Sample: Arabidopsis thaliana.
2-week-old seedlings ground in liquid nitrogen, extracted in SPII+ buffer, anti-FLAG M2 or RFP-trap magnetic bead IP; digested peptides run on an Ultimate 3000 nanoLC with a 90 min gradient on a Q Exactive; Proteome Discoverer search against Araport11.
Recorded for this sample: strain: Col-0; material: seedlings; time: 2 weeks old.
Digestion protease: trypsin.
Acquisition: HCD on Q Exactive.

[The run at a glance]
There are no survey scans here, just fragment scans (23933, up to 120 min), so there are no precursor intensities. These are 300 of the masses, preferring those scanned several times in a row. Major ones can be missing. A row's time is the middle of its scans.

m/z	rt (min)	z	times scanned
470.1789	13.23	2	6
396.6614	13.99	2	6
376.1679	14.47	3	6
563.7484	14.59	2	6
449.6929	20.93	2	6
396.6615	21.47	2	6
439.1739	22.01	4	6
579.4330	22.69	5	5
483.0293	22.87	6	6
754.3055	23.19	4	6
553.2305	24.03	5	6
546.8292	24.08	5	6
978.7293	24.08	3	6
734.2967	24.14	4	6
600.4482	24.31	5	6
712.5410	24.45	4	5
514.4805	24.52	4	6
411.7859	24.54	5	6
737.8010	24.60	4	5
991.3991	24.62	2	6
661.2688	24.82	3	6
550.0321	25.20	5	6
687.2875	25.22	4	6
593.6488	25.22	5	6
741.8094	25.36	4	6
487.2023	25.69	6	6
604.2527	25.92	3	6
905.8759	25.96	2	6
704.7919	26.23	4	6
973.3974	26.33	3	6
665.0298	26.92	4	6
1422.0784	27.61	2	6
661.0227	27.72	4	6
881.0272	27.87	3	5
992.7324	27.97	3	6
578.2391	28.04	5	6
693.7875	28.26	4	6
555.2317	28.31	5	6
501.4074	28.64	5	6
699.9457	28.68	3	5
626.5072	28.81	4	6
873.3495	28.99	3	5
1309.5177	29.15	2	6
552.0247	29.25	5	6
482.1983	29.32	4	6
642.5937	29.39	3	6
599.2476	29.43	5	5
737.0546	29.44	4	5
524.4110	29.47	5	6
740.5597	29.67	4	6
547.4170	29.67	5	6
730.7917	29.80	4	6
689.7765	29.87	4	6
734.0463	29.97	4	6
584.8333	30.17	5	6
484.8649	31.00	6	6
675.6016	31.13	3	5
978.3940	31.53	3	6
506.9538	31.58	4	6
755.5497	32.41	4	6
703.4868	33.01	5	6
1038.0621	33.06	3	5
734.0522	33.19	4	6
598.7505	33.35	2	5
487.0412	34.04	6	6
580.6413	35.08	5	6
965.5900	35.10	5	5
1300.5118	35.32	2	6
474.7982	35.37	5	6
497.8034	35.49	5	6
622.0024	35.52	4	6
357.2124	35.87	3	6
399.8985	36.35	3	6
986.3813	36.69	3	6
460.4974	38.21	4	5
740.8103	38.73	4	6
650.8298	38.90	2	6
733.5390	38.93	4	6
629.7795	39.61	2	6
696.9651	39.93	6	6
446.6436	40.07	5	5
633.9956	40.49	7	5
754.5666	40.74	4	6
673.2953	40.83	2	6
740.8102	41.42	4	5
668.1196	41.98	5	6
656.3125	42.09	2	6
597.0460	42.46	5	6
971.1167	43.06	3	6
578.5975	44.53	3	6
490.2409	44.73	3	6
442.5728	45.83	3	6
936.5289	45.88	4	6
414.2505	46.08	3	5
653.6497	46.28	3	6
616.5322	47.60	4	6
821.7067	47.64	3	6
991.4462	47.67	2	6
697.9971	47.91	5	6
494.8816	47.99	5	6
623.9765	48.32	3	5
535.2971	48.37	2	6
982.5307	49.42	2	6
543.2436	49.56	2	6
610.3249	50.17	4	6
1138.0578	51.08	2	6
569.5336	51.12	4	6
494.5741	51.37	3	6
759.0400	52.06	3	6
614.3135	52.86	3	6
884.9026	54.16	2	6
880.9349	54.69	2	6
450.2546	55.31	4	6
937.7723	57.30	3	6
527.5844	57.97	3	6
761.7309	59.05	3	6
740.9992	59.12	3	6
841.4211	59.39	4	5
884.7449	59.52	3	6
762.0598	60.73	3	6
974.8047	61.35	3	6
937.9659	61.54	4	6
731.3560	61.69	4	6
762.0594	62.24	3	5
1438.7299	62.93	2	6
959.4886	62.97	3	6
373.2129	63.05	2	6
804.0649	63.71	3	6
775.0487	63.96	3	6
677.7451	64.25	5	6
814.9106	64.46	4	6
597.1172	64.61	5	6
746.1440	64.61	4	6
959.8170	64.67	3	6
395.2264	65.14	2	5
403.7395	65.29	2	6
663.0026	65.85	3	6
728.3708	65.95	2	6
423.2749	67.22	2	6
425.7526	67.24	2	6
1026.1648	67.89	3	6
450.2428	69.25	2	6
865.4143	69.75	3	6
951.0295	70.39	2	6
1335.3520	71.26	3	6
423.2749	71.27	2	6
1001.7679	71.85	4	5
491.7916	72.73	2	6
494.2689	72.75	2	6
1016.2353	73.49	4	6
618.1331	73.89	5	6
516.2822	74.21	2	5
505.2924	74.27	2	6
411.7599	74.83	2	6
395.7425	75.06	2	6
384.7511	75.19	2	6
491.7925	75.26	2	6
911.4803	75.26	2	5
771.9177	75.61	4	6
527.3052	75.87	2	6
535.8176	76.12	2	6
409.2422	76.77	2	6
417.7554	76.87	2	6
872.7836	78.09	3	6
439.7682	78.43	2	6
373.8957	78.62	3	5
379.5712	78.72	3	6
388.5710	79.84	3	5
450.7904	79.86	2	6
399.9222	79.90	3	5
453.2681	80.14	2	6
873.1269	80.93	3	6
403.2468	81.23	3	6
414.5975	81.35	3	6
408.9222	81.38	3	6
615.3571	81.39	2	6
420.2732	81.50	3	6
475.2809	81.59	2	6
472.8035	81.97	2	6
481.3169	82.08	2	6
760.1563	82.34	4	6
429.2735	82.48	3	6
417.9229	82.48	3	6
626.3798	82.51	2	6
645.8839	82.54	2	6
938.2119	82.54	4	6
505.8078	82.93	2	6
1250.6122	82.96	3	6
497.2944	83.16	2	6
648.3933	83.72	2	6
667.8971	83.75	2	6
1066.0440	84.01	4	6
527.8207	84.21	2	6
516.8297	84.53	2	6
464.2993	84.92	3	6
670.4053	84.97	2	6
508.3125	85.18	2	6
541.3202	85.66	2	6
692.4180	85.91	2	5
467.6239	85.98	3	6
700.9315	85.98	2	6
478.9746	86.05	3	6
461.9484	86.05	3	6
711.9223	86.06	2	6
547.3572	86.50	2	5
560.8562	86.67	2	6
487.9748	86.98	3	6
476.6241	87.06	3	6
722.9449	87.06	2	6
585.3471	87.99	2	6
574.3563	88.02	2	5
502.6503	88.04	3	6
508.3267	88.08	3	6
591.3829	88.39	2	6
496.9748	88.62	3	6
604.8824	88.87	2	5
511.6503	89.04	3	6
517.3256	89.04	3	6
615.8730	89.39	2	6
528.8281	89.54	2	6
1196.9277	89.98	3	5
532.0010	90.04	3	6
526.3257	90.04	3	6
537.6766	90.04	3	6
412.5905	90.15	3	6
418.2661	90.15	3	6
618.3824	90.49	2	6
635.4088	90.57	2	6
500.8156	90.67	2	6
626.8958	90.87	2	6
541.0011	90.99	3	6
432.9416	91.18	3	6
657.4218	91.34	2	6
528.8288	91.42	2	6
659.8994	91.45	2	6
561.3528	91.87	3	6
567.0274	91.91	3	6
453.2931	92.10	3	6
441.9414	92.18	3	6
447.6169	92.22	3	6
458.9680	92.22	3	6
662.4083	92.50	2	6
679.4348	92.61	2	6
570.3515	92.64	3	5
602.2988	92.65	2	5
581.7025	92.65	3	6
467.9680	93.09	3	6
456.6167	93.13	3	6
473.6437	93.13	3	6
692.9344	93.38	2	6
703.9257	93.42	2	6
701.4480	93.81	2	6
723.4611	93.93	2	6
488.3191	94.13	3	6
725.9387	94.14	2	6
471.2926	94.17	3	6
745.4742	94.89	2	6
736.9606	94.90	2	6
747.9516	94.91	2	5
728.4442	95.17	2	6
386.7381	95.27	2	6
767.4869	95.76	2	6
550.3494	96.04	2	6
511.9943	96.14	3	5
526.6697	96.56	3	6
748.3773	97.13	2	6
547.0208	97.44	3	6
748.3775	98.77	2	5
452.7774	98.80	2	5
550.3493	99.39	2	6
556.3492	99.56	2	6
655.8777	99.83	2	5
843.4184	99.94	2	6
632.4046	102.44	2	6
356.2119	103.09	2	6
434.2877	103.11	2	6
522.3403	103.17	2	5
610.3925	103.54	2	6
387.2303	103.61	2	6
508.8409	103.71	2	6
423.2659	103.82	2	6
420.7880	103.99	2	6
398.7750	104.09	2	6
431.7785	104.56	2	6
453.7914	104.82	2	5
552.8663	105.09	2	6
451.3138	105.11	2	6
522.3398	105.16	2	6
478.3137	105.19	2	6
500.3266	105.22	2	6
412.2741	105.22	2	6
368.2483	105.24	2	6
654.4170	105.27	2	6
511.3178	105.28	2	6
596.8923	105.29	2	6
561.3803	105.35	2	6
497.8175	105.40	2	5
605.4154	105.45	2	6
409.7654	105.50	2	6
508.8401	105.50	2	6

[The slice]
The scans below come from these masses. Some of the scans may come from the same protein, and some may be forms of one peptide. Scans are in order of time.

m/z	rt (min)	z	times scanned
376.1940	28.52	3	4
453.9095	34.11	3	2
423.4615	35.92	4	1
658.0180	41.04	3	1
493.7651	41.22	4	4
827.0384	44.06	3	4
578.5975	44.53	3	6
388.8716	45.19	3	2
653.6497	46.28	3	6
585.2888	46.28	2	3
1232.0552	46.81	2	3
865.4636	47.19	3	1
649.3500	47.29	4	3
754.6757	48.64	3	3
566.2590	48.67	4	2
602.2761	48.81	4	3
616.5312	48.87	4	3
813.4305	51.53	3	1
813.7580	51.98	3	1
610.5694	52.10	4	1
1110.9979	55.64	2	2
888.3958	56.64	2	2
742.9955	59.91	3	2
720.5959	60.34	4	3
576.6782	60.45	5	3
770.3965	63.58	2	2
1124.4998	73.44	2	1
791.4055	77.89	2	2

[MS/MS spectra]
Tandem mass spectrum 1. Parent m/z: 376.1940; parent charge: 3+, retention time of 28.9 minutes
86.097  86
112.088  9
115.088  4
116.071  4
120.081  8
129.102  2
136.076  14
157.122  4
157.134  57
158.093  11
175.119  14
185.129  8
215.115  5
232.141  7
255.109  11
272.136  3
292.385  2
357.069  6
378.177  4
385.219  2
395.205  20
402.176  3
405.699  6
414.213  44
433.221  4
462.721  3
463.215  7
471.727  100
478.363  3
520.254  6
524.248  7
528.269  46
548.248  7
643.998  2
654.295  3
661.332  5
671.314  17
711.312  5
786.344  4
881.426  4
Matches: {"ALDRFEYGR": "99%"}
Source protein: Serine/arginine-rich splicing factor RS41 (RS41, P92966)
Assigned peaks: {"immonium L/I": 86.097, "immonium R-NH3": 112.088, "immonium F": 120.081, "immonium Y": 136.076, "a2": 157.134, "y1-NH3": 158.093, "y1": 175.119, "b2": 185.129, "y2-NH3": 215.115, "y2": 232.141, "int(DR)": 272.136, "y3-NH3": 378.177, "int(LDR)": 385.219, "y3": 395.205, "y6-NH3++": 405.699, "y6++": 414.213, "int(RFE)": 433.221, "y7-H2O++": 462.721, "y7-NH3++": 463.215, "y7++": 471.727, "y4": 524.248, "y8++": 528.269, "int(DRFE)": 548.248, "y5-NH3": 654.295, "y5": 671.314}

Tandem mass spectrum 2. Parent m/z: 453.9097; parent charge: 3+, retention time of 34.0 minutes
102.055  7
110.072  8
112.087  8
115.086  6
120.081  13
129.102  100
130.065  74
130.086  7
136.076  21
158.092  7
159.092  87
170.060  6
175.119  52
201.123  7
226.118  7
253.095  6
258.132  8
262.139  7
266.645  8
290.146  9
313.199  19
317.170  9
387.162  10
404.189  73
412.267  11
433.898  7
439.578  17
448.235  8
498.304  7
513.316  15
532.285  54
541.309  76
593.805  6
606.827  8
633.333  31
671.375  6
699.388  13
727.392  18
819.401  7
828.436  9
Matches: {"[+43.0058]-LRVEWTKNDR": "85%"}
Source protein: Serine/arginine-rich splicing factor RS41 (RS41, P92966)
Assigned peaks: {"immonium E": 102.055, "immonium R-NH3": 112.087, "a1": 129.102, "y1-NH3": 158.092, "immonium W": 159.092, "y1": 175.119, "y4-NH3++": 258.132, "y4++": 266.645, "y2": 290.146, "b2": 313.199, "y5++": 317.170, "y3-NH3": 387.162, "y3": 404.189, "b3": 412.267, "prec-NH3+++": 448.235, "a4": 513.316, "y4": 532.285, "b4": 541.309, "y9-NH3++": 593.805, "y5": 633.333, "b5": 727.392, "b6": 828.436}

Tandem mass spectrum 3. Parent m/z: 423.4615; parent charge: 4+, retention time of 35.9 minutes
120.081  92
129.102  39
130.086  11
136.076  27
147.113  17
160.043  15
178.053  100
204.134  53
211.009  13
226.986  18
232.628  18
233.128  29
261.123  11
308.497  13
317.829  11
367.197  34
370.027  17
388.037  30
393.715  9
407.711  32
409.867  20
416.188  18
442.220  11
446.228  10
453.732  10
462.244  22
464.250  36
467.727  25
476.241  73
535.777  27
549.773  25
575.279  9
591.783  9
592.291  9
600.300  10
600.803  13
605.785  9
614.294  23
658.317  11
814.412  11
Matches: {"[+43.0058]-TRDLERHFEPYGK": "85%"}
Source protein: Serine/arginine-rich splicing factor RS41 (RS41, P92966)
Assigned peaks: {"immonium F": 120.081, "y1-H2O": 129.102, "y1-NH3": 130.086, "immonium Y": 136.076, "y1": 147.113, "y2": 204.134, "y4++": 232.628, "int(PY-CO)": 233.128, "int(PY)": 261.123, "b7+++": 317.829, "y3": 367.197, "b6++": 407.711, "b9+++": 409.867, "b3": 416.188, "b10+++": 442.220, "y4": 464.250, "b7-NH3++": 467.727, "b7++": 476.241, "b8++": 549.773, "y5-H2O": 575.279, "b9-NH3++": 605.785, "b9++": 614.294, "b5": 658.317, "b6": 814.412}

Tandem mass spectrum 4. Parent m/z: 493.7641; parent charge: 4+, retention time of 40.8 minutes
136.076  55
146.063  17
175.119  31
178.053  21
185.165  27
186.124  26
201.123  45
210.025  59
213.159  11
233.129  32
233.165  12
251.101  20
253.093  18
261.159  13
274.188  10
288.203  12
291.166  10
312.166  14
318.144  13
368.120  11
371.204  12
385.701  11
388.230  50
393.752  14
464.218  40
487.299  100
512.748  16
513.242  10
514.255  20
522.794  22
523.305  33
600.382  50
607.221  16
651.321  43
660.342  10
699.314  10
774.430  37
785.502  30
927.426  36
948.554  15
Matches: {"DLERHFEPYGKIVNVR": "99%"}
Source protein: Serine/arginine-rich splicing factor RS41 (RS41, P92966)
Assigned peaks: {"immonium Y": 136.076, "y1": 175.119, "int(IV-CO)": 185.165, "int(GK)": 186.124, "a2": 201.123, "int(IV)": 213.159, "y2": 274.188, "int(PYG)": 318.144, "y3-NH3": 371.204, "y3": 388.230, "b7++": 464.218, "y4": 487.299, "b8++": 512.748, "b4": 514.255, "y9++": 523.305, "y5": 600.382, "b5": 651.321, "y7": 785.502, "b7": 927.426, "y8": 948.554}

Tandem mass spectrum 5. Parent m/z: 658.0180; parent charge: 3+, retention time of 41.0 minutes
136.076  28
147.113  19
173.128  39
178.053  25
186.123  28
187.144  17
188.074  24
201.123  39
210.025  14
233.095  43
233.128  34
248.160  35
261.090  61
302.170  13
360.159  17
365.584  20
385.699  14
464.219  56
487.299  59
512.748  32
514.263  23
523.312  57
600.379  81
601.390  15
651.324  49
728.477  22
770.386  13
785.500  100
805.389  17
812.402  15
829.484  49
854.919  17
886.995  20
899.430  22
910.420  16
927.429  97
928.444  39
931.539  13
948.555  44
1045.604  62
The same neutral mass as scan 4, at another charge and at about the same time. Shared peaks include that scan's b7, b7++, b8++, y4, y5, y7, y8 and y9++.
Matches: {"DLERHFEPYGKIVNVR": "99%"}
Source protein: Serine/arginine-rich splicing factor RS41 (RS41, P92966)
Assigned peaks: {"immonium Y": 136.076, "int(GK)": 186.123, "a2": 201.123, "b7++": 464.219, "y4": 487.299, "b8++": 512.748, "b4": 514.263, "y9++": 523.312, "y5": 600.379, "b5": 651.324, "y6": 728.477, "y7": 785.500, "b7-NH3": 910.420, "b7": 927.429, "y8-NH3": 931.539, "y8": 948.555, "y9": 1045.604}

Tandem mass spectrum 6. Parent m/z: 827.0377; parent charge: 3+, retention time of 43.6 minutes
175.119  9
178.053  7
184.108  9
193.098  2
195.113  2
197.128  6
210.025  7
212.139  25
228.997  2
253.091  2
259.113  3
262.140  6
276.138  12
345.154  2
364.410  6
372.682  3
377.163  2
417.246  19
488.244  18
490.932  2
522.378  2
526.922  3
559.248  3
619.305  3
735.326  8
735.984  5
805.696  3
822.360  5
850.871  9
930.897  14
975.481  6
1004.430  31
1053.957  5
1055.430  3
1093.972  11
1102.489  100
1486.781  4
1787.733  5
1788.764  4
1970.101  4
Matches: {"M[+15.9949]KPVFC[+57.0215]GNFEYDARESDLER": "90%"}
Source protein: Serine/arginine-rich splicing factor RS41 (RS41, P92966)
Assigned peaks: {"y1": 175.119, "int(PV)": 197.128, "b2-CH4SO": 212.139, "b2-NH3": 259.113, "b2": 276.138, "y3": 417.246, "y8++": 488.244, "y5": 619.305, "y18+++": 735.326, "y13++": 822.360, "y14++": 850.871, "b15++": 930.897, "y8": 975.481, "y16++": 1004.430, "y17++": 1053.957, "y18-NH3++": 1093.972, "y18++": 1102.489}

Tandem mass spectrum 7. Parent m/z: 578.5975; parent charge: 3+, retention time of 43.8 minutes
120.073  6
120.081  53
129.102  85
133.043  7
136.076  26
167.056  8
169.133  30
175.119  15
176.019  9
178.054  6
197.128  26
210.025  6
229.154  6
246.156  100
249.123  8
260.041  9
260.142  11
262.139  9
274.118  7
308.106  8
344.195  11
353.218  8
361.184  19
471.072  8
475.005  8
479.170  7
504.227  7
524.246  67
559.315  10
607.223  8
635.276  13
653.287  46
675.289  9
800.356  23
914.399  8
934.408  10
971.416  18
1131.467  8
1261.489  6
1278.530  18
Matches: {"MKPVFC[+57.0215]GNFEYDAR": "99%"}
Source protein: Serine/arginine-rich splicing factor RS41 (RS41, P92966) (or a close relative)
Assigned peaks: {"immonium F": 120.081, "immonium C(cam)": 133.043, "immonium Y": 136.076, "int(PV-CO)": 169.133, "y1": 175.119, "int(PV)": 197.128, "y2": 246.156, "b2": 260.142, "int(FC[+57.0215])": 308.106, "int(PVF)": 344.195, "y3": 361.184, "int(FC[+57.0215]GN)": 479.170, "int(PVFC[+57.0215])": 504.227, "y4": 524.246, "y5-H2O": 635.276, "y5": 653.287, "int(PVFC[+57.0215]GN)": 675.289, "y6": 800.356, "y7": 914.399, "y8": 971.416, "y10-NH3": 1261.489, "y10": 1278.530}

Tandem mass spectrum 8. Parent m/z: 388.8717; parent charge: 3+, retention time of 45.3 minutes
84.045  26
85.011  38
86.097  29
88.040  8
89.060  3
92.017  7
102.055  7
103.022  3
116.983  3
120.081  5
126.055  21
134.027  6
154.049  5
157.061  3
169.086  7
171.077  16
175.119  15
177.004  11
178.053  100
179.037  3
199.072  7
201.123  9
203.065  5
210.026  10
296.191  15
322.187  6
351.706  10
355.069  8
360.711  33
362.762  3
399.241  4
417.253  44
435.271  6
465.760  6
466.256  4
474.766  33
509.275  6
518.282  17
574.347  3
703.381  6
Matches: {"ESDLERLFR": "99%"}
Source protein: Serine/arginine-rich splicing factor RS41 (RS41, P92966)
Assigned peaks: {"immonium E-H2O": 84.045, "immonium L/I": 86.097, "immonium D": 88.040, "a1": 102.055, "immonium F": 120.081, "y1": 175.119, "b2-H2O": 199.072, "int(SD)": 203.065, "y4++": 296.191, "y2": 322.187, "y5-H2O++": 351.706, "y5++": 360.711, "y6++": 417.253, "y3": 435.271, "y7-H2O++": 465.760, "y7-NH3++": 466.256, "y7++": 474.766, "y8-H2O++": 509.275, "y8++": 518.282, "y4-NH3": 574.347, "y5-NH3": 703.381}

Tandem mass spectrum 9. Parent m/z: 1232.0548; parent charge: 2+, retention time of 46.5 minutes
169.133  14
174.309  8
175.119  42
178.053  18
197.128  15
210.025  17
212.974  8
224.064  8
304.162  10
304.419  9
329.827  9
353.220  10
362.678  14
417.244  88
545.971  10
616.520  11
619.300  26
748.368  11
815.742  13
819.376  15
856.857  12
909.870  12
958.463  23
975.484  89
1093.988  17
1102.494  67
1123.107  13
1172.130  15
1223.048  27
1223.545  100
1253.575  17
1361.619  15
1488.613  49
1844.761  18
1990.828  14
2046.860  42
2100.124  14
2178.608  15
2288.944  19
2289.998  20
Relative to scan 6, the neutral mass is about 16.00 Da lighter. Recurring here: that scan's y1, y3, y5, y8 and y18++.
Matches: {"MKPVFC[+57.0215]GNFEYDARESDLER": "90%"}
Source protein: Serine/arginine-rich splicing factor RS41 (RS41, P92966)
Assigned peaks: {"int(PV-CO)": 169.133, "y1": 175.119, "int(PV)": 197.128, "y2": 304.162, "y3": 417.244, "y5": 619.300, "y8-NH3": 958.463, "y8": 975.484, "y18-NH3++": 1093.988, "y18++": 1102.494, "prec-H2O++": 1223.048, "prec-NH3++": 1223.545, "y10": 1253.575, "b12": 1488.613, "y16-NH3": 1990.828, "b17": 2046.860}

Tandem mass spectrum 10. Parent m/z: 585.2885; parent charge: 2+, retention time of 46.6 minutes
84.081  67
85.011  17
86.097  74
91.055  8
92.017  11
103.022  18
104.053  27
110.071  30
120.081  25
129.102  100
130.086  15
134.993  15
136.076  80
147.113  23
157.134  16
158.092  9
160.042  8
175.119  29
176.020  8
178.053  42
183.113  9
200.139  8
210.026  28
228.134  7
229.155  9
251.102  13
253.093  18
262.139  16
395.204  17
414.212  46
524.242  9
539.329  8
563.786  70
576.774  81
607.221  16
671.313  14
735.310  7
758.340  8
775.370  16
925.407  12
Relative to scan 1, the neutral mass is about 43.00 Da heavier. The peaks in common include that scan's y1, y3, y4, y5 and y6++. Moved by the same mass: that scan's b2 to 228.134.
Matches: {"[+43.0058]-ALDRFEYGR": "65%"}
Source protein: Serine/arginine-rich splicing factor RS41 (RS41, P92966), if the peptide is right
Assigned peaks: {"immonium L/I": 86.097, "immonium F": 120.081, "immonium Y": 136.076, "y1-NH3": 158.092, "y1": 175.119, "a2": 200.139, "b2": 228.134, "y3": 395.204, "y6++": 414.212, "y4": 524.242, "prec-NH3++": 576.774, "y5": 671.313, "b6-NH3": 758.340, "b6": 775.370, "y7-NH3": 925.407}

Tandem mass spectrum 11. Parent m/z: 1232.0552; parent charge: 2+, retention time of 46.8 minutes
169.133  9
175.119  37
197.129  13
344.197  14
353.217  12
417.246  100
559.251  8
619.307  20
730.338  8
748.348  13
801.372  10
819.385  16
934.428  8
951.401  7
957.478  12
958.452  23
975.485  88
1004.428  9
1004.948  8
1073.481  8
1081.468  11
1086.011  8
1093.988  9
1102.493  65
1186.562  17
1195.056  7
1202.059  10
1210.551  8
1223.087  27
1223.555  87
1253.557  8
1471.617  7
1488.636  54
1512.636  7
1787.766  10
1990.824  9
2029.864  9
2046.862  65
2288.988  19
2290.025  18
The same precursor as scan 9 and at about the same time. Recurring here: scan 9's b12, b17, y1, y3, y5, y8 and y18++.
Matches: {"MKPVFC[+57.0215]GNFEYDARESDLER": "90%"}
Source protein: Serine/arginine-rich splicing factor RS41 (RS41, P92966)
Assigned peaks: {"int(PV-CO)": 169.133, "y1": 175.119, "int(PV)": 197.129, "int(PVF)": 344.197, "y3": 417.246, "y5": 619.307, "y6-H2O": 730.338, "y6": 748.348, "b8": 934.428, "y8-H2O": 957.478, "y8-NH3": 958.452, "y8": 975.485, "y16++": 1004.428, "y9-NH3": 1073.481, "y18-NH3++": 1093.988, "y18++": 1102.493, "b10": 1210.551, "prec-NH3++": 1223.555, "b12-NH3": 1471.617, "b12": 1488.636, "y16-NH3": 1990.824, "b17-NH3": 2029.864, "b17": 2046.862, "b19": 2288.988}

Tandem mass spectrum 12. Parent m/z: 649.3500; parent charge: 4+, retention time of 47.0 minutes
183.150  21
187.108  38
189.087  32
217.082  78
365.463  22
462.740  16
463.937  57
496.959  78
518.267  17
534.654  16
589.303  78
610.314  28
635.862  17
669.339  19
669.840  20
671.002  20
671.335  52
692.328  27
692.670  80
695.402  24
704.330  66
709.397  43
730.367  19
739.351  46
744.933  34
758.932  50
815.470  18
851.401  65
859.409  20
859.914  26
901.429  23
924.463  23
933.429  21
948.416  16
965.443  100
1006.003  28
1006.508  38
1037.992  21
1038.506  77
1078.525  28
Matches: {"RSSSGLRPSKTLFVINFDAQNTR": "90%"}
Source protein: Serine/arginine-rich splicing factor RS41 (RS41, P92966)
Assigned peaks: {"y4": 518.267, "y5": 589.303, "b12++": 635.862, "y6": 704.330, "b13++": 709.397, "b14++": 758.932, "b15++": 815.470, "y7": 851.401, "y8-NH3": 948.416, "y8": 965.443, "y9": 1078.525}

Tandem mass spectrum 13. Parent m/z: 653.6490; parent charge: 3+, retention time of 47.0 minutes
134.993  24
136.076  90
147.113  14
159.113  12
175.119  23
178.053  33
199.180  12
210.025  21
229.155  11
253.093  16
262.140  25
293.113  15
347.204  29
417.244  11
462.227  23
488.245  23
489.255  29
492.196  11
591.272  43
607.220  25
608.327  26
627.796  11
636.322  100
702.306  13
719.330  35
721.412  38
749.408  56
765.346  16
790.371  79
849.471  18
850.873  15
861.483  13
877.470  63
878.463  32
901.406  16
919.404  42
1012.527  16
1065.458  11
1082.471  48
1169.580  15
Matches: {"RNFAFIQYEAQEDATR": "99%"}
Source protein: Serine/arginine-rich splicing factor RS41 (RS41, P92966) (or a close relative)
Assigned peaks: {"immonium Y": 136.076, "y1": 175.119, "int(YE)": 293.113, "y3": 347.204, "y4": 462.227, "b4": 489.255, "y5": 591.272, "a5": 608.327, "b5": 636.322, "y6-NH3": 702.306, "y6": 719.330, "a6": 721.412, "b6": 749.408, "y7": 790.371, "a7": 849.471, "b7": 877.470, "y8-H2O": 901.406, "y8": 919.404, "y9-NH3": 1065.458, "y9": 1082.471, "b9": 1169.580}

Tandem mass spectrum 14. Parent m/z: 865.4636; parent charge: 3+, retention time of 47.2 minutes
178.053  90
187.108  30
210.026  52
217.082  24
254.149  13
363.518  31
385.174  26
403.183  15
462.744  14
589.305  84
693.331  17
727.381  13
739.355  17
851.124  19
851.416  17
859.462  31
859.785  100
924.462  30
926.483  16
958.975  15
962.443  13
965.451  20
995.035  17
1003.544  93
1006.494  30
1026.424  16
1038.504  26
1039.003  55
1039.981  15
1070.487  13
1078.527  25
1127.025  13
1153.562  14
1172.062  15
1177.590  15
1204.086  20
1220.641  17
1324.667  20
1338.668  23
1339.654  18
The same neutral mass as scan 12, in a different charge state and at about the same time. The peaks in common include scan 12's y5, y8 and y9.
Matches: {"RSSSGLRPSKTLFVINFDAQNTR": "90%"}
Source protein: Serine/arginine-rich splicing factor RS41 (RS41, P92966)
Assigned peaks: {"y5": 589.305, "b7-NH3": 727.381, "prec-H2O+++": 859.462, "prec-NH3+++": 859.785, "y8": 965.451, "b18-NH3++": 995.035, "b18++": 1003.544, "y9": 1078.527, "y10": 1177.590, "y11": 1324.667}

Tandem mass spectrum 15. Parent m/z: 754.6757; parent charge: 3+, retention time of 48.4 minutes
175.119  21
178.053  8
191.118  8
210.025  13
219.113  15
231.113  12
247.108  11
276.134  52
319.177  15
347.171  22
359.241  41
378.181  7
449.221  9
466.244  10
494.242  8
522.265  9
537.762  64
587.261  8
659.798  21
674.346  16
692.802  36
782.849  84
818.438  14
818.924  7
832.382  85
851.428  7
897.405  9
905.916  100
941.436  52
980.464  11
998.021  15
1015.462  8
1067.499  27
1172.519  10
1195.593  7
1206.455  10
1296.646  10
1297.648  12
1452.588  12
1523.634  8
Matches: {"QGFAFVYMEDERDAEDAIR": "90%"}
Source protein: a variant or close relative of Serine/arginine-rich splicing factor RS41 (RS41, P92966)
Assigned peaks: {"y1": 175.119, "int(GFA)": 276.134, "y3": 359.241, "y9++": 537.762, "y11++": 659.798, "y6": 674.346, "y10-NH3": 1172.519}
Another precursor seems to contribute: HKELLQTLTKSETLDEAFR [z=3] - y4 522.265, y7 851.428, y8 980.464, y9 1067.499, y10 1195.593, y11 1296.646

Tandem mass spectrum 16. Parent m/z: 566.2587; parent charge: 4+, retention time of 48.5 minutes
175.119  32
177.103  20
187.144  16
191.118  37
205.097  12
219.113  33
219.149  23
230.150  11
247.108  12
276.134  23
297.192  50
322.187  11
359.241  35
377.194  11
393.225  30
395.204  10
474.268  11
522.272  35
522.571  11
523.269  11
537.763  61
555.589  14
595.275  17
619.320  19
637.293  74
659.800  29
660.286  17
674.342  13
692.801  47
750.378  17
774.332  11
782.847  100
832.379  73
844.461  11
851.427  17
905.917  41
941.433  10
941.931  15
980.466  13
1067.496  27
The same neutral mass as scan 15, in a different charge state and at about the same time. Recurring here: scan 15's y1, y3, y6, y9++ and y11++.
Matches: {"QGFAFVYMEDERDAEDAIR": "90%"}
Source protein: a variant or close relative of Serine/arginine-rich splicing factor RS41 (RS41, P92966)
Assigned peaks: {"y1": 175.119, "int(GFA)": 276.134, "y3": 359.241, "y4": 474.268, "y9++": 537.763, "y10++": 595.275, "y11++": 659.800, "y6": 674.342}
Another precursor seems to contribute: HKELLQTLTKSETLDEAFR [z=4] - y2 322.187, y3 393.225, b3 395.204, y5 637.293, y6 750.378, y7 851.427, y8 980.466, y9 1067.496

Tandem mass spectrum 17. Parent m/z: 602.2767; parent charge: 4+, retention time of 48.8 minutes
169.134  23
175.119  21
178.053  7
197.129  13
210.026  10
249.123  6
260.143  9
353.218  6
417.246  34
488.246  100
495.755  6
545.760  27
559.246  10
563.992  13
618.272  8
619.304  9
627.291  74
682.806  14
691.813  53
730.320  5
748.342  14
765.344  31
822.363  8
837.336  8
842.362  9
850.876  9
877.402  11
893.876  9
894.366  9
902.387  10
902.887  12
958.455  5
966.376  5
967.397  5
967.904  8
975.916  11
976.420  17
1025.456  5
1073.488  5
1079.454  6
Against scan 9, this peptide measures about 57.02 Da lighter. Shared peaks include that scan's y1, y3 and y5.
Matches: {"MKPVFCGNFEYDARESDLER": "99%"}
Source protein: Serine/arginine-rich splicing factor RS41 (RS41, P92966)
Assigned peaks: {"int(PV-CO)": 169.134, "y1": 175.119, "int(PV)": 197.129, "b2": 260.143, "y3": 417.246, "y8++": 488.246, "y9++": 545.760, "int(PVFCGN)": 618.272, "y5": 619.304, "y10++": 627.291, "y11-H2O++": 682.806, "y11++": 691.813, "y6": 748.342, "y12++": 765.344, "y13++": 822.363, "y14-NH3++": 842.362, "y14++": 850.876, "b8": 877.402, "y15-NH3++": 893.876, "y15++": 902.387, "y15++ M+1": 902.887, "y8-NH3": 958.455, "y16-NH3++": 967.397, "y16-NH3++ M+1": 967.904, "y16++": 975.916, "y16++ M+1": 976.420, "y17++": 1025.456, "y9-NH3": 1073.488}

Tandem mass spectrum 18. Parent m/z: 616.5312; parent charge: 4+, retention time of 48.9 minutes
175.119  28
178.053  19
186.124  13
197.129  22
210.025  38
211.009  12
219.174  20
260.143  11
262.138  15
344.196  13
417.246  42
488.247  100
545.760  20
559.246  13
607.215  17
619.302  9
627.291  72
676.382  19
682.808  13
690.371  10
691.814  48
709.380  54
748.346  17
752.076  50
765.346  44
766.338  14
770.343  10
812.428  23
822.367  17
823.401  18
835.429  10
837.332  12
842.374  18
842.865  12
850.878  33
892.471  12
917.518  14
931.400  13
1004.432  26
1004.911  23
Same neutral mass as scan 11, in a different charge state, but 2 min later. Shared peaks include that scan's y1, y3, y5, y6 and y16++.
Matches: {"MKPVFC[+57.0215]GNFEYDARESDLER": "99%"}
Source protein: Serine/arginine-rich splicing factor RS41 (RS41, P92966)
Assigned peaks: {"y1": 175.119, "int(PV)": 197.129, "b2": 260.143, "int(PVF)": 344.196, "y3": 417.246, "y8++": 488.247, "y9++": 545.760, "y5": 619.302, "y10++": 627.291, "y11-H2O++": 682.808, "y11++": 691.814, "y6": 748.346, "y12++": 765.346, "y13++": 822.367, "y14-NH3++": 842.374, "y14++": 850.878, "y16++": 1004.432}

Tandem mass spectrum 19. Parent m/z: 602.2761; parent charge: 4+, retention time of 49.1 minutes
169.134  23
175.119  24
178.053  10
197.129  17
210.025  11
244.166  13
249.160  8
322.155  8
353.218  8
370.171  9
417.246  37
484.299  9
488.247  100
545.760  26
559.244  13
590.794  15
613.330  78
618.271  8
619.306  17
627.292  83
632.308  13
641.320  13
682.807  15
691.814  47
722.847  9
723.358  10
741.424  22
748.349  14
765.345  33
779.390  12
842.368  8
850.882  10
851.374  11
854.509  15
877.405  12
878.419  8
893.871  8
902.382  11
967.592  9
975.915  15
The same precursor as scan 17 and at about the same time. The peaks in common include scan 17's y8++, y9++, y10++, y11++, y12++, y14++, y15++ and y16++.
Matches: {"MKPVFCGNFEYDARESDLER": "99%"}
Source protein: Serine/arginine-rich splicing factor RS41 (RS41, P92966)
Assigned peaks: {"int(PV-CO)": 169.134, "y1": 175.119, "int(PV)": 197.129, "y3": 417.246, "y8++": 488.247, "y9++": 545.760, "int(PVFCGN)": 618.271, "y5": 619.306, "y10++": 627.292, "y11-H2O++": 682.807, "y11++": 691.814, "y6": 748.349, "y12++": 765.345, "y14-NH3++": 842.368, "y14++": 850.882, "b8": 877.405, "y15-NH3++": 893.871, "y15++": 902.382, "y16++": 975.915}

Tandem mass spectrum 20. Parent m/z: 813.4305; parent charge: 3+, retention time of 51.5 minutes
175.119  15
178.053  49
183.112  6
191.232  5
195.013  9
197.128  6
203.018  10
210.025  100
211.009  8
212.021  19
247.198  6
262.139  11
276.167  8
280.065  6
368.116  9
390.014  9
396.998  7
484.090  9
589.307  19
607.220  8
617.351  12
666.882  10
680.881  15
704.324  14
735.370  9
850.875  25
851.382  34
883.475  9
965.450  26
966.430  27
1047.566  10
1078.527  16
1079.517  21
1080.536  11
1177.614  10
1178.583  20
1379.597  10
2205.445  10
Relative to scan 14, the neutral mass is about 156.10 Da lighter. Shared peaks include that scan's y5, y8, y9 and y10.
Matches: {"SSSGLRPSKTLFVINFDAQNTR": "90%"}
Source protein: Serine/arginine-rich splicing factor RS41 (RS41, P92966)
Assigned peaks: {"y1": 175.119, "y2": 276.167, "y5": 589.307, "b13++": 680.881, "y6": 704.324, "b9-NH3": 883.475, "y8": 965.450, "y9": 1078.527, "y10": 1177.614}

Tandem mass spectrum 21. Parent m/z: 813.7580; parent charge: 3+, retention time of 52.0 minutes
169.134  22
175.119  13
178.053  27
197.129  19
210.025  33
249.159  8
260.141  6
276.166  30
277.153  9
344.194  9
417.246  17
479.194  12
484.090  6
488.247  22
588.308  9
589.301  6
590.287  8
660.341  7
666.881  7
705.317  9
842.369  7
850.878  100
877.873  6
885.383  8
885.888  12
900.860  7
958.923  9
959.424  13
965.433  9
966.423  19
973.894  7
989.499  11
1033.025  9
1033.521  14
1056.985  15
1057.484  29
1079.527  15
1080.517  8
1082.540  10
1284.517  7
Relative to scan 20, this peptide measures about 0.98 Da heavier. The peaks in common include that scan's y1 and y2. Shifted by that mass: scan 20's y5 to 590.287, y6 to 705.317, y8 to 966.423.
Matches: {"SSSGLRPSKTLFVINFDAQN[+0.9840]TR": "85%"}
Source protein: Serine/arginine-rich splicing factor RS41 (RS41, P92966)
Assigned peaks: {"y1": 175.119, "y2": 276.166, "b6": 588.308, "y5": 590.287, "y6": 705.317, "y8": 966.423}

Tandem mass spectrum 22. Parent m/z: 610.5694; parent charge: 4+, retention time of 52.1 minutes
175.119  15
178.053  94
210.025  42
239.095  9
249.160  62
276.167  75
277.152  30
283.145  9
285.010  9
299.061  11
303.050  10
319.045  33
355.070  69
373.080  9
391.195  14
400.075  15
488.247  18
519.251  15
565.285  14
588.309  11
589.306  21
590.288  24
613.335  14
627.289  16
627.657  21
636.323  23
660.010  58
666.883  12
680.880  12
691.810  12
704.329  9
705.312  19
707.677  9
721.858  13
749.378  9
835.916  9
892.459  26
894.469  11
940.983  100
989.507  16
The same neutral mass as scan 21, at another charge and at about the same time. Recurring here: scan 21's b6, y1, y2, y5 and y6.
Matches: {"SSSGLRPSKTLFVINFDAQN[+0.9840]TR": "90%"}
Source protein: Serine/arginine-rich splicing factor RS41 (RS41, P92966)
Assigned peaks: {"y1": 175.119, "y2": 276.167, "y3": 391.195, "y4": 519.251, "b6": 588.309, "y5": 590.288, "b13++": 680.880, "y6": 705.312}

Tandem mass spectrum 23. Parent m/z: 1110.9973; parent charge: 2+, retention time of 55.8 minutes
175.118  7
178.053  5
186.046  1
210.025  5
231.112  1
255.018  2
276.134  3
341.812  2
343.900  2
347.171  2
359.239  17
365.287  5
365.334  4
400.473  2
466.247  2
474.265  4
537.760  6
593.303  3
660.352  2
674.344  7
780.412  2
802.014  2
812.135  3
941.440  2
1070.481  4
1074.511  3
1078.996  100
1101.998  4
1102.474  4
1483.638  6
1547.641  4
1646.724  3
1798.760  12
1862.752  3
Matches: {"AGFAFVYM[+15.9949]EDERDAEDAIR": "90%"}
Source protein: Serine/arginine-rich splicing factor RS41 (RS41, P92966) (or a close relative)
Assigned peaks: {"y1": 175.118, "b3": 276.134, "b4": 347.171, "y3": 359.239, "y4": 474.265, "y9++": 537.760, "b6": 593.303, "y6": 674.344, "y9": 1074.511, "prec-CH4SO++": 1078.996, "prec-NH3++": 1102.474, "b13-CH4SO": 1483.638, "b13": 1547.641, "b16-CH4SO": 1798.760, "b16": 1862.752}

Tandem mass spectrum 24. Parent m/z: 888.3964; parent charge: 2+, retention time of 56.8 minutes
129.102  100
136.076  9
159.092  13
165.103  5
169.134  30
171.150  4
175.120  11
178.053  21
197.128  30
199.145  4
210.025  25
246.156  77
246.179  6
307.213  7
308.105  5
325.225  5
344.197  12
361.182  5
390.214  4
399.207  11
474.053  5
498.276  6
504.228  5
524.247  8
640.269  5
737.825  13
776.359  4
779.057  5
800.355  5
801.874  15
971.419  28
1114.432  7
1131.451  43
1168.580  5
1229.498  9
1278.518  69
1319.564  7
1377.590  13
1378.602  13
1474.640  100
Compared with scan 7, the neutral mass is about 42.01 Da heavier. The peaks in common include that scan's y1, y2, y3, y4, y6, y8 and y10.
Matches: {"[+42.0106]-MKPVFC[+57.0215]GNFEYDAR": "99%"}
Source protein: Serine/arginine-rich splicing factor RS41 (RS41, P92966) (or a close relative)
Assigned peaks: {"immonium Y": 136.076, "int(PV-CO)": 169.134, "y1": 175.120, "int(PV)": 197.128, "y2": 246.156, "int(FC[+57.0215])": 308.105, "int(KPV)": 325.225, "int(PVF)": 344.197, "y3": 361.182, "b3": 399.207, "b4": 498.276, "int(PVFC[+57.0215])": 504.228, "y4": 524.247, "y12++": 737.825, "y6": 800.355, "y13++": 801.874, "y8": 971.419, "y9-NH3": 1114.432, "y9": 1131.451, "y10": 1278.518, "y11": 1377.590, "y11 M+1": 1378.602, "y12": 1474.640}

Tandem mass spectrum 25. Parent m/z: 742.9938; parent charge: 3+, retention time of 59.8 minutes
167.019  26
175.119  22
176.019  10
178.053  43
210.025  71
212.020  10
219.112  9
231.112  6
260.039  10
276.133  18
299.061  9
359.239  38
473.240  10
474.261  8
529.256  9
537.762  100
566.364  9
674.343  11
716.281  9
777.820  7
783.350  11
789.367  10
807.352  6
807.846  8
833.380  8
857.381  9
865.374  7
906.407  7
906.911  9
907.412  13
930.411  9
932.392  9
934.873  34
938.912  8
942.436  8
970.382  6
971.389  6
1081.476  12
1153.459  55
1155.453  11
Compared with scan 23, the neutral mass is about 5.98 Da heavier. Shared peaks include scan 23's b3, y1, y3, y4, y6 and y9++.
Matches: {"AGFAFVYMEDERDAEDAIR plus a sodium ion in place of a proton (+21.982 Da), site not determined": "90%"}
Source protein: Serine/arginine-rich splicing factor RS41 (RS41, P92966) (or a close relative)
Assigned peaks: {"y1": 175.119, "int(FA)": 219.112, "b3": 276.133, "y3": 359.239, "y8++": 473.240, "y4": 474.261, "y9++": 537.762, "y6": 674.343, "y7": 789.367, "y15-NH3++": 932.392, "b16++": 934.873, "b17++": 970.382, "b10": 1153.459}

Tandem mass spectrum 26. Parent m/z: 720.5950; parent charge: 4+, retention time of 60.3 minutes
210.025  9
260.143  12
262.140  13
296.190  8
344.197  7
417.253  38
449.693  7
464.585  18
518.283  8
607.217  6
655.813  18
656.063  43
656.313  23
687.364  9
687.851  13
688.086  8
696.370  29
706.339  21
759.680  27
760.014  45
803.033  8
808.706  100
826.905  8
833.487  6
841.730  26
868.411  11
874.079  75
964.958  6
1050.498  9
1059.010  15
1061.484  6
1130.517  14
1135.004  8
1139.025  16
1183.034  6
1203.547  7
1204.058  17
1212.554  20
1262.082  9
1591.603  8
Relative to scan 18, the neutral mass is about 416.26 Da heavier. Recurring here: scan 18's b2. Moved by the same mass, divided by the ion's charge: scan 18's y3 to 833.487 (y6 here), y8++ to 696.370 (y11++ here), y14++ to 1059.010 (y17++ here), y16++ to 1212.554 (y19++ here).
Matches: {"MKPVFC[+57.0215]GNFEYDARESDLERLFR": "90%"}
Source protein: Serine/arginine-rich splicing factor RS41 (RS41, P92966)
Assigned peaks: {"b2": 260.143, "y4++": 296.190, "int(PVF)": 344.197, "y6++": 417.253, "y11+++": 464.585, "y8++": 518.283, "y21++++": 655.813, "y21++++ M+1": 656.063, "y21++++ M+2": 656.313, "y11-H2O++": 687.364, "y11-NH3++": 687.851, "y11++": 696.370, "y17+++": 706.339, "y18+++": 759.680, "y18+++ M+1": 760.014, "y19+++": 808.706, "y13-NH3++": 826.905, "y6": 833.487, "y20+++": 841.730, "y21+++": 874.079, "y15-NH3++": 964.958, "y17-NH3++": 1050.498, "y17++": 1059.010, "y18-NH3++": 1130.517, "y18++": 1139.025, "y19-H2O++": 1203.547, "y19-NH3++": 1204.058, "y19++": 1212.554, "y20++": 1262.082}

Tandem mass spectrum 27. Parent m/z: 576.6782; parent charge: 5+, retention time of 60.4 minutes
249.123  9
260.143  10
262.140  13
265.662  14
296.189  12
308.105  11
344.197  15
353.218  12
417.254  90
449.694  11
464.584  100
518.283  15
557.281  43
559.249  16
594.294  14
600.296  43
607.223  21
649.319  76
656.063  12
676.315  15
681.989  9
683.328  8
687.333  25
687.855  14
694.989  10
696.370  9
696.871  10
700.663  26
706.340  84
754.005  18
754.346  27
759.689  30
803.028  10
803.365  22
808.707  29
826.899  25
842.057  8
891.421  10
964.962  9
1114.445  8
The same neutral mass as scan 26, in a different charge state and at about the same time. Recurring here: scan 26's y4++, y6++, y8++, y11++, y11+++, y17+++, y18+++ and y19+++.
Matches: {"MKPVFC[+57.0215]GNFEYDARESDLERLFR": "99%"}
Source protein: Serine/arginine-rich splicing factor RS41 (RS41, P92966)
Assigned peaks: {"b2": 260.143, "y4++": 296.189, "int(FC[+57.0215])": 308.105, "int(PVF)": 344.197, "y6++": 417.254, "y11+++": 464.584, "y8++": 518.283, "y13+++": 557.281, "y14+++": 600.296, "y15+++": 649.319, "y16+++": 687.333, "y11-NH3++": 687.855, "y11++": 696.370, "y11++ M+1": 696.871, "y17+++": 706.340, "y18+++": 759.689, "b7-NH3": 803.365, "y19+++": 808.707, "y13-NH3++": 826.899, "y14-NH3++": 891.421, "y15-NH3++": 964.962}

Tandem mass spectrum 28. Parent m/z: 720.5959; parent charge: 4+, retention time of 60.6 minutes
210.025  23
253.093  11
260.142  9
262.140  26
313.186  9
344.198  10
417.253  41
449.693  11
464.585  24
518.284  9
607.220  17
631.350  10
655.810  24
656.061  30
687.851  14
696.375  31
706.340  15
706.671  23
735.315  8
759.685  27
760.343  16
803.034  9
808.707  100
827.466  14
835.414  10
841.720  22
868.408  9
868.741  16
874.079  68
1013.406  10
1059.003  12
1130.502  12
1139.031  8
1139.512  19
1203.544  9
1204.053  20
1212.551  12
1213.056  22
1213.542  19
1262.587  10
The same neutral mass as scan 27, in a different charge state and at about the same time. Recurring here: scan 27's b2, y6++, y8++, y11++, y11+++, y17+++, y18+++ and y19+++.
Matches: {"MKPVFC[+57.0215]GNFEYDARESDLERLFR": "90%"}
Source protein: Serine/arginine-rich splicing factor RS41 (RS41, P92966)
Assigned peaks: {"b2": 260.142, "int(PVF)": 344.198, "y6++": 417.253, "y11+++": 464.585, "y8++": 518.284, "y21++++": 655.810, "y21++++ M+1": 656.061, "y11-NH3++": 687.851, "y11++": 696.375, "y17+++": 706.340, "y17+++ M+1": 706.671, "y18+++": 759.685, "y19+++": 808.707, "y13++": 835.414, "y20+++": 841.720, "y21+++": 874.079, "y17++": 1059.003, "y18-NH3++": 1130.502, "y18++": 1139.031, "y19-H2O++": 1203.544, "y19-NH3++": 1204.053, "y19++": 1212.551, "y19++ M+1": 1213.056}

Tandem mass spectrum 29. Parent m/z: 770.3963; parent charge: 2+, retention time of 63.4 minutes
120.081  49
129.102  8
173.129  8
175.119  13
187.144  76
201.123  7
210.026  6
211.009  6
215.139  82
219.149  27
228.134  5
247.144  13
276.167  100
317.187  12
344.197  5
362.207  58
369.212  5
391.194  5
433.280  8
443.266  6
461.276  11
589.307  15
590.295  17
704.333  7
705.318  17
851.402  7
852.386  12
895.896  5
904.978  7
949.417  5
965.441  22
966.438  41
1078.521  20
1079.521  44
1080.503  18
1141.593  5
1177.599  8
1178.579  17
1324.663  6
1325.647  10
Compared with scan 22, this peptide measures about 899.47 Da lighter. Recurring here: that scan's y1, y2, y3, y5 and y6.
Matches: {"TLFVINFDAQN[+0.9840]TR": "99%"}
Source protein: Serine/arginine-rich splicing factor RS41 (RS41, P92966)
Assigned peaks: {"immonium F": 120.081, "y1": 175.119, "a2": 187.144, "b2": 215.139, "int(FV-CO)": 219.149, "int(IN)": 228.134, "int(FV)": 247.144, "y2": 276.167, "b3-H2O": 344.197, "b3": 362.207, "y3": 391.194, "a4": 433.280, "b4-H2O": 443.266, "b4": 461.276, "y5": 590.295, "y6": 705.318, "y7": 852.386, "y9": 1079.521, "y10": 1178.579, "y11": 1325.647}

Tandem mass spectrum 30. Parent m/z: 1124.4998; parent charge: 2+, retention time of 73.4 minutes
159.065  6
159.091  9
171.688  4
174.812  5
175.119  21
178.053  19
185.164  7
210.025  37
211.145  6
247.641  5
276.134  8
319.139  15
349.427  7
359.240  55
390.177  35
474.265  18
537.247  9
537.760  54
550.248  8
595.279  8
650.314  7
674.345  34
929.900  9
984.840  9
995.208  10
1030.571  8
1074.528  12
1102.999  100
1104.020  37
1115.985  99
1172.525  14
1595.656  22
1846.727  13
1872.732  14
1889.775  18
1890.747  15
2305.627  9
Compared with scan 25, this peptide measures about 21.03 Da heavier. Recurring here: scan 25's y1, y3, y4, y6 and y9++.
Matches: {"[+43.0058]-AGFAFVYMEDERDAEDAIR": "80%"}
Source protein: Serine/arginine-rich splicing factor RS41 (RS41, P92966) (or a close relative), if the peptide is right
Assigned peaks: {"y1": 175.119, "int(GFA)": 276.134, "b3": 319.139, "y3": 359.240, "b4": 390.177, "y4": 474.265, "b5": 537.247, "y9++": 537.760, "y10++": 595.279, "y6": 674.345, "y15++": 929.900, "y9": 1074.528, "prec-NH3++": 1115.985, "y10-NH3": 1172.525, "y13-NH3": 1595.656, "b16-NH3": 1872.732, "b16": 1889.775}

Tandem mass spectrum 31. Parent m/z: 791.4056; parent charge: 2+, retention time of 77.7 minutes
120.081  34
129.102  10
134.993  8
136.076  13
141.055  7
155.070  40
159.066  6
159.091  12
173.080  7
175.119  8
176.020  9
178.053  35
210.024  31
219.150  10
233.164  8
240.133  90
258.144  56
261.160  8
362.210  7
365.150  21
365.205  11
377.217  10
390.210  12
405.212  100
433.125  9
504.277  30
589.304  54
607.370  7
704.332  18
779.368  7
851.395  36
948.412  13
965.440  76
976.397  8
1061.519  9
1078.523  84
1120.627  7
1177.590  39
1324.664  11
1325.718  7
Compared with scan 20, this peptide measures about 856.47 Da lighter. Recurring here: that scan's y1, y5, y6, y8, y9 and y10.
Matches: {"[+43.0058]-TLFVINFDAQNTR": "90%"}
Source protein: Serine/arginine-rich splicing factor RS41 (RS41, P92966)
Assigned peaks: {"immonium F": 120.081, "y1": 175.119, "int(LF-CO)": 233.164, "b2-H2O": 240.133, "b2": 258.144, "int(LF)": 261.160, "a3": 377.217, "y3": 390.210, "b3": 405.212, "b4": 504.277, "y5": 589.304, "y6": 704.332, "y7": 851.395, "y8-NH3": 948.412, "y8": 965.440, "y9": 1078.523, "y10": 1177.590, "y11": 1324.664}

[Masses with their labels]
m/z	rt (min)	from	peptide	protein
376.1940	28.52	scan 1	ALDRFEYGR	RS41
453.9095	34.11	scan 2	[+43.0058]-LRVEWTKNDR	RS41
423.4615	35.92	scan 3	[+43.0058]-TRDLERHFEPYGK	RS41
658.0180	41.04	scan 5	DLERHFEPYGKIVNVR	RS41
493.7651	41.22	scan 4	DLERHFEPYGKIVNVR	RS41
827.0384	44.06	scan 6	M[+15.9949]KPVFC[+57.0215]GNFEYDARESDLER	RS41
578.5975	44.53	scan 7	MKPVFC[+57.0215]GNFEYDAR	RS41 (or a close relative)
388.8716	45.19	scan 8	ESDLERLFR	RS41
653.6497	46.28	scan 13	RNFAFIQYEAQEDATR	RS41 (or a close relative)
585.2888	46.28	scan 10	[+43.0058]-ALDRFEYGR (uncertain)	RS41, if the peptide is right
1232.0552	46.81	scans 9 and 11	MKPVFC[+57.0215]GNFEYDARESDLER	RS41
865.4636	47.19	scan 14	RSSSGLRPSKTLFVINFDAQNTR	RS41
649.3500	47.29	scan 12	RSSSGLRPSKTLFVINFDAQNTR	RS41
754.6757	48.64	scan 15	QGFAFVYMEDERDAEDAIR	a variant or close relative of RS41
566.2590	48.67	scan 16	QGFAFVYMEDERDAEDAIR	a variant or close relative of RS41
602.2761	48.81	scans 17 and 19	MKPVFCGNFEYDARESDLER	RS41
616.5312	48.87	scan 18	MKPVFC[+57.0215]GNFEYDARESDLER	RS41
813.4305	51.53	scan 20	SSSGLRPSKTLFVINFDAQNTR	RS41
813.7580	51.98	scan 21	SSSGLRPSKTLFVINFDAQN[+0.9840]TR	RS41
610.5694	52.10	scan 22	SSSGLRPSKTLFVINFDAQN[+0.9840]TR	RS41
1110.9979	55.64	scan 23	AGFAFVYM[+15.9949]EDERDAEDAIR	RS41 (or a close relative)
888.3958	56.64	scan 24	[+42.0106]-MKPVFC[+57.0215]GNFEYDAR	RS41 (or a close relative)
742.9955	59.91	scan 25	AGFAFVYMEDERDAEDAIR, carrying a sodium ion in place of a proton (+21.982 Da) at an undetermined site	RS41 (or a close relative)
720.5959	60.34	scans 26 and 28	MKPVFC[+57.0215]GNFEYDARESDLERLFR	RS41
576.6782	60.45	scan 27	MKPVFC[+57.0215]GNFEYDARESDLERLFR	RS41
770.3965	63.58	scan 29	TLFVINFDAQN[+0.9840]TR	RS41
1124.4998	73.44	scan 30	[+43.0058]-AGFAFVYMEDERDAEDAIR (uncertain)	RS41 (or a close relative), if the peptide is right
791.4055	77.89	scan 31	[+43.0058]-TLFVINFDAQNTR	RS41

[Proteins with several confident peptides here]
- Scans 1, 2, 3, 4, 5, 6, 7, 8, 9, 11, 12, 13, 14, 15, 16, 17, 18, 19, 20, 21, 22, 23, 24, 25, 26, 27, 28, 29 and 31: 14 peptides of Serine/arginine-rich splicing factor RS41 (RS41, P92966) or of its close relatives. Scans 10 and 30 may belong here too.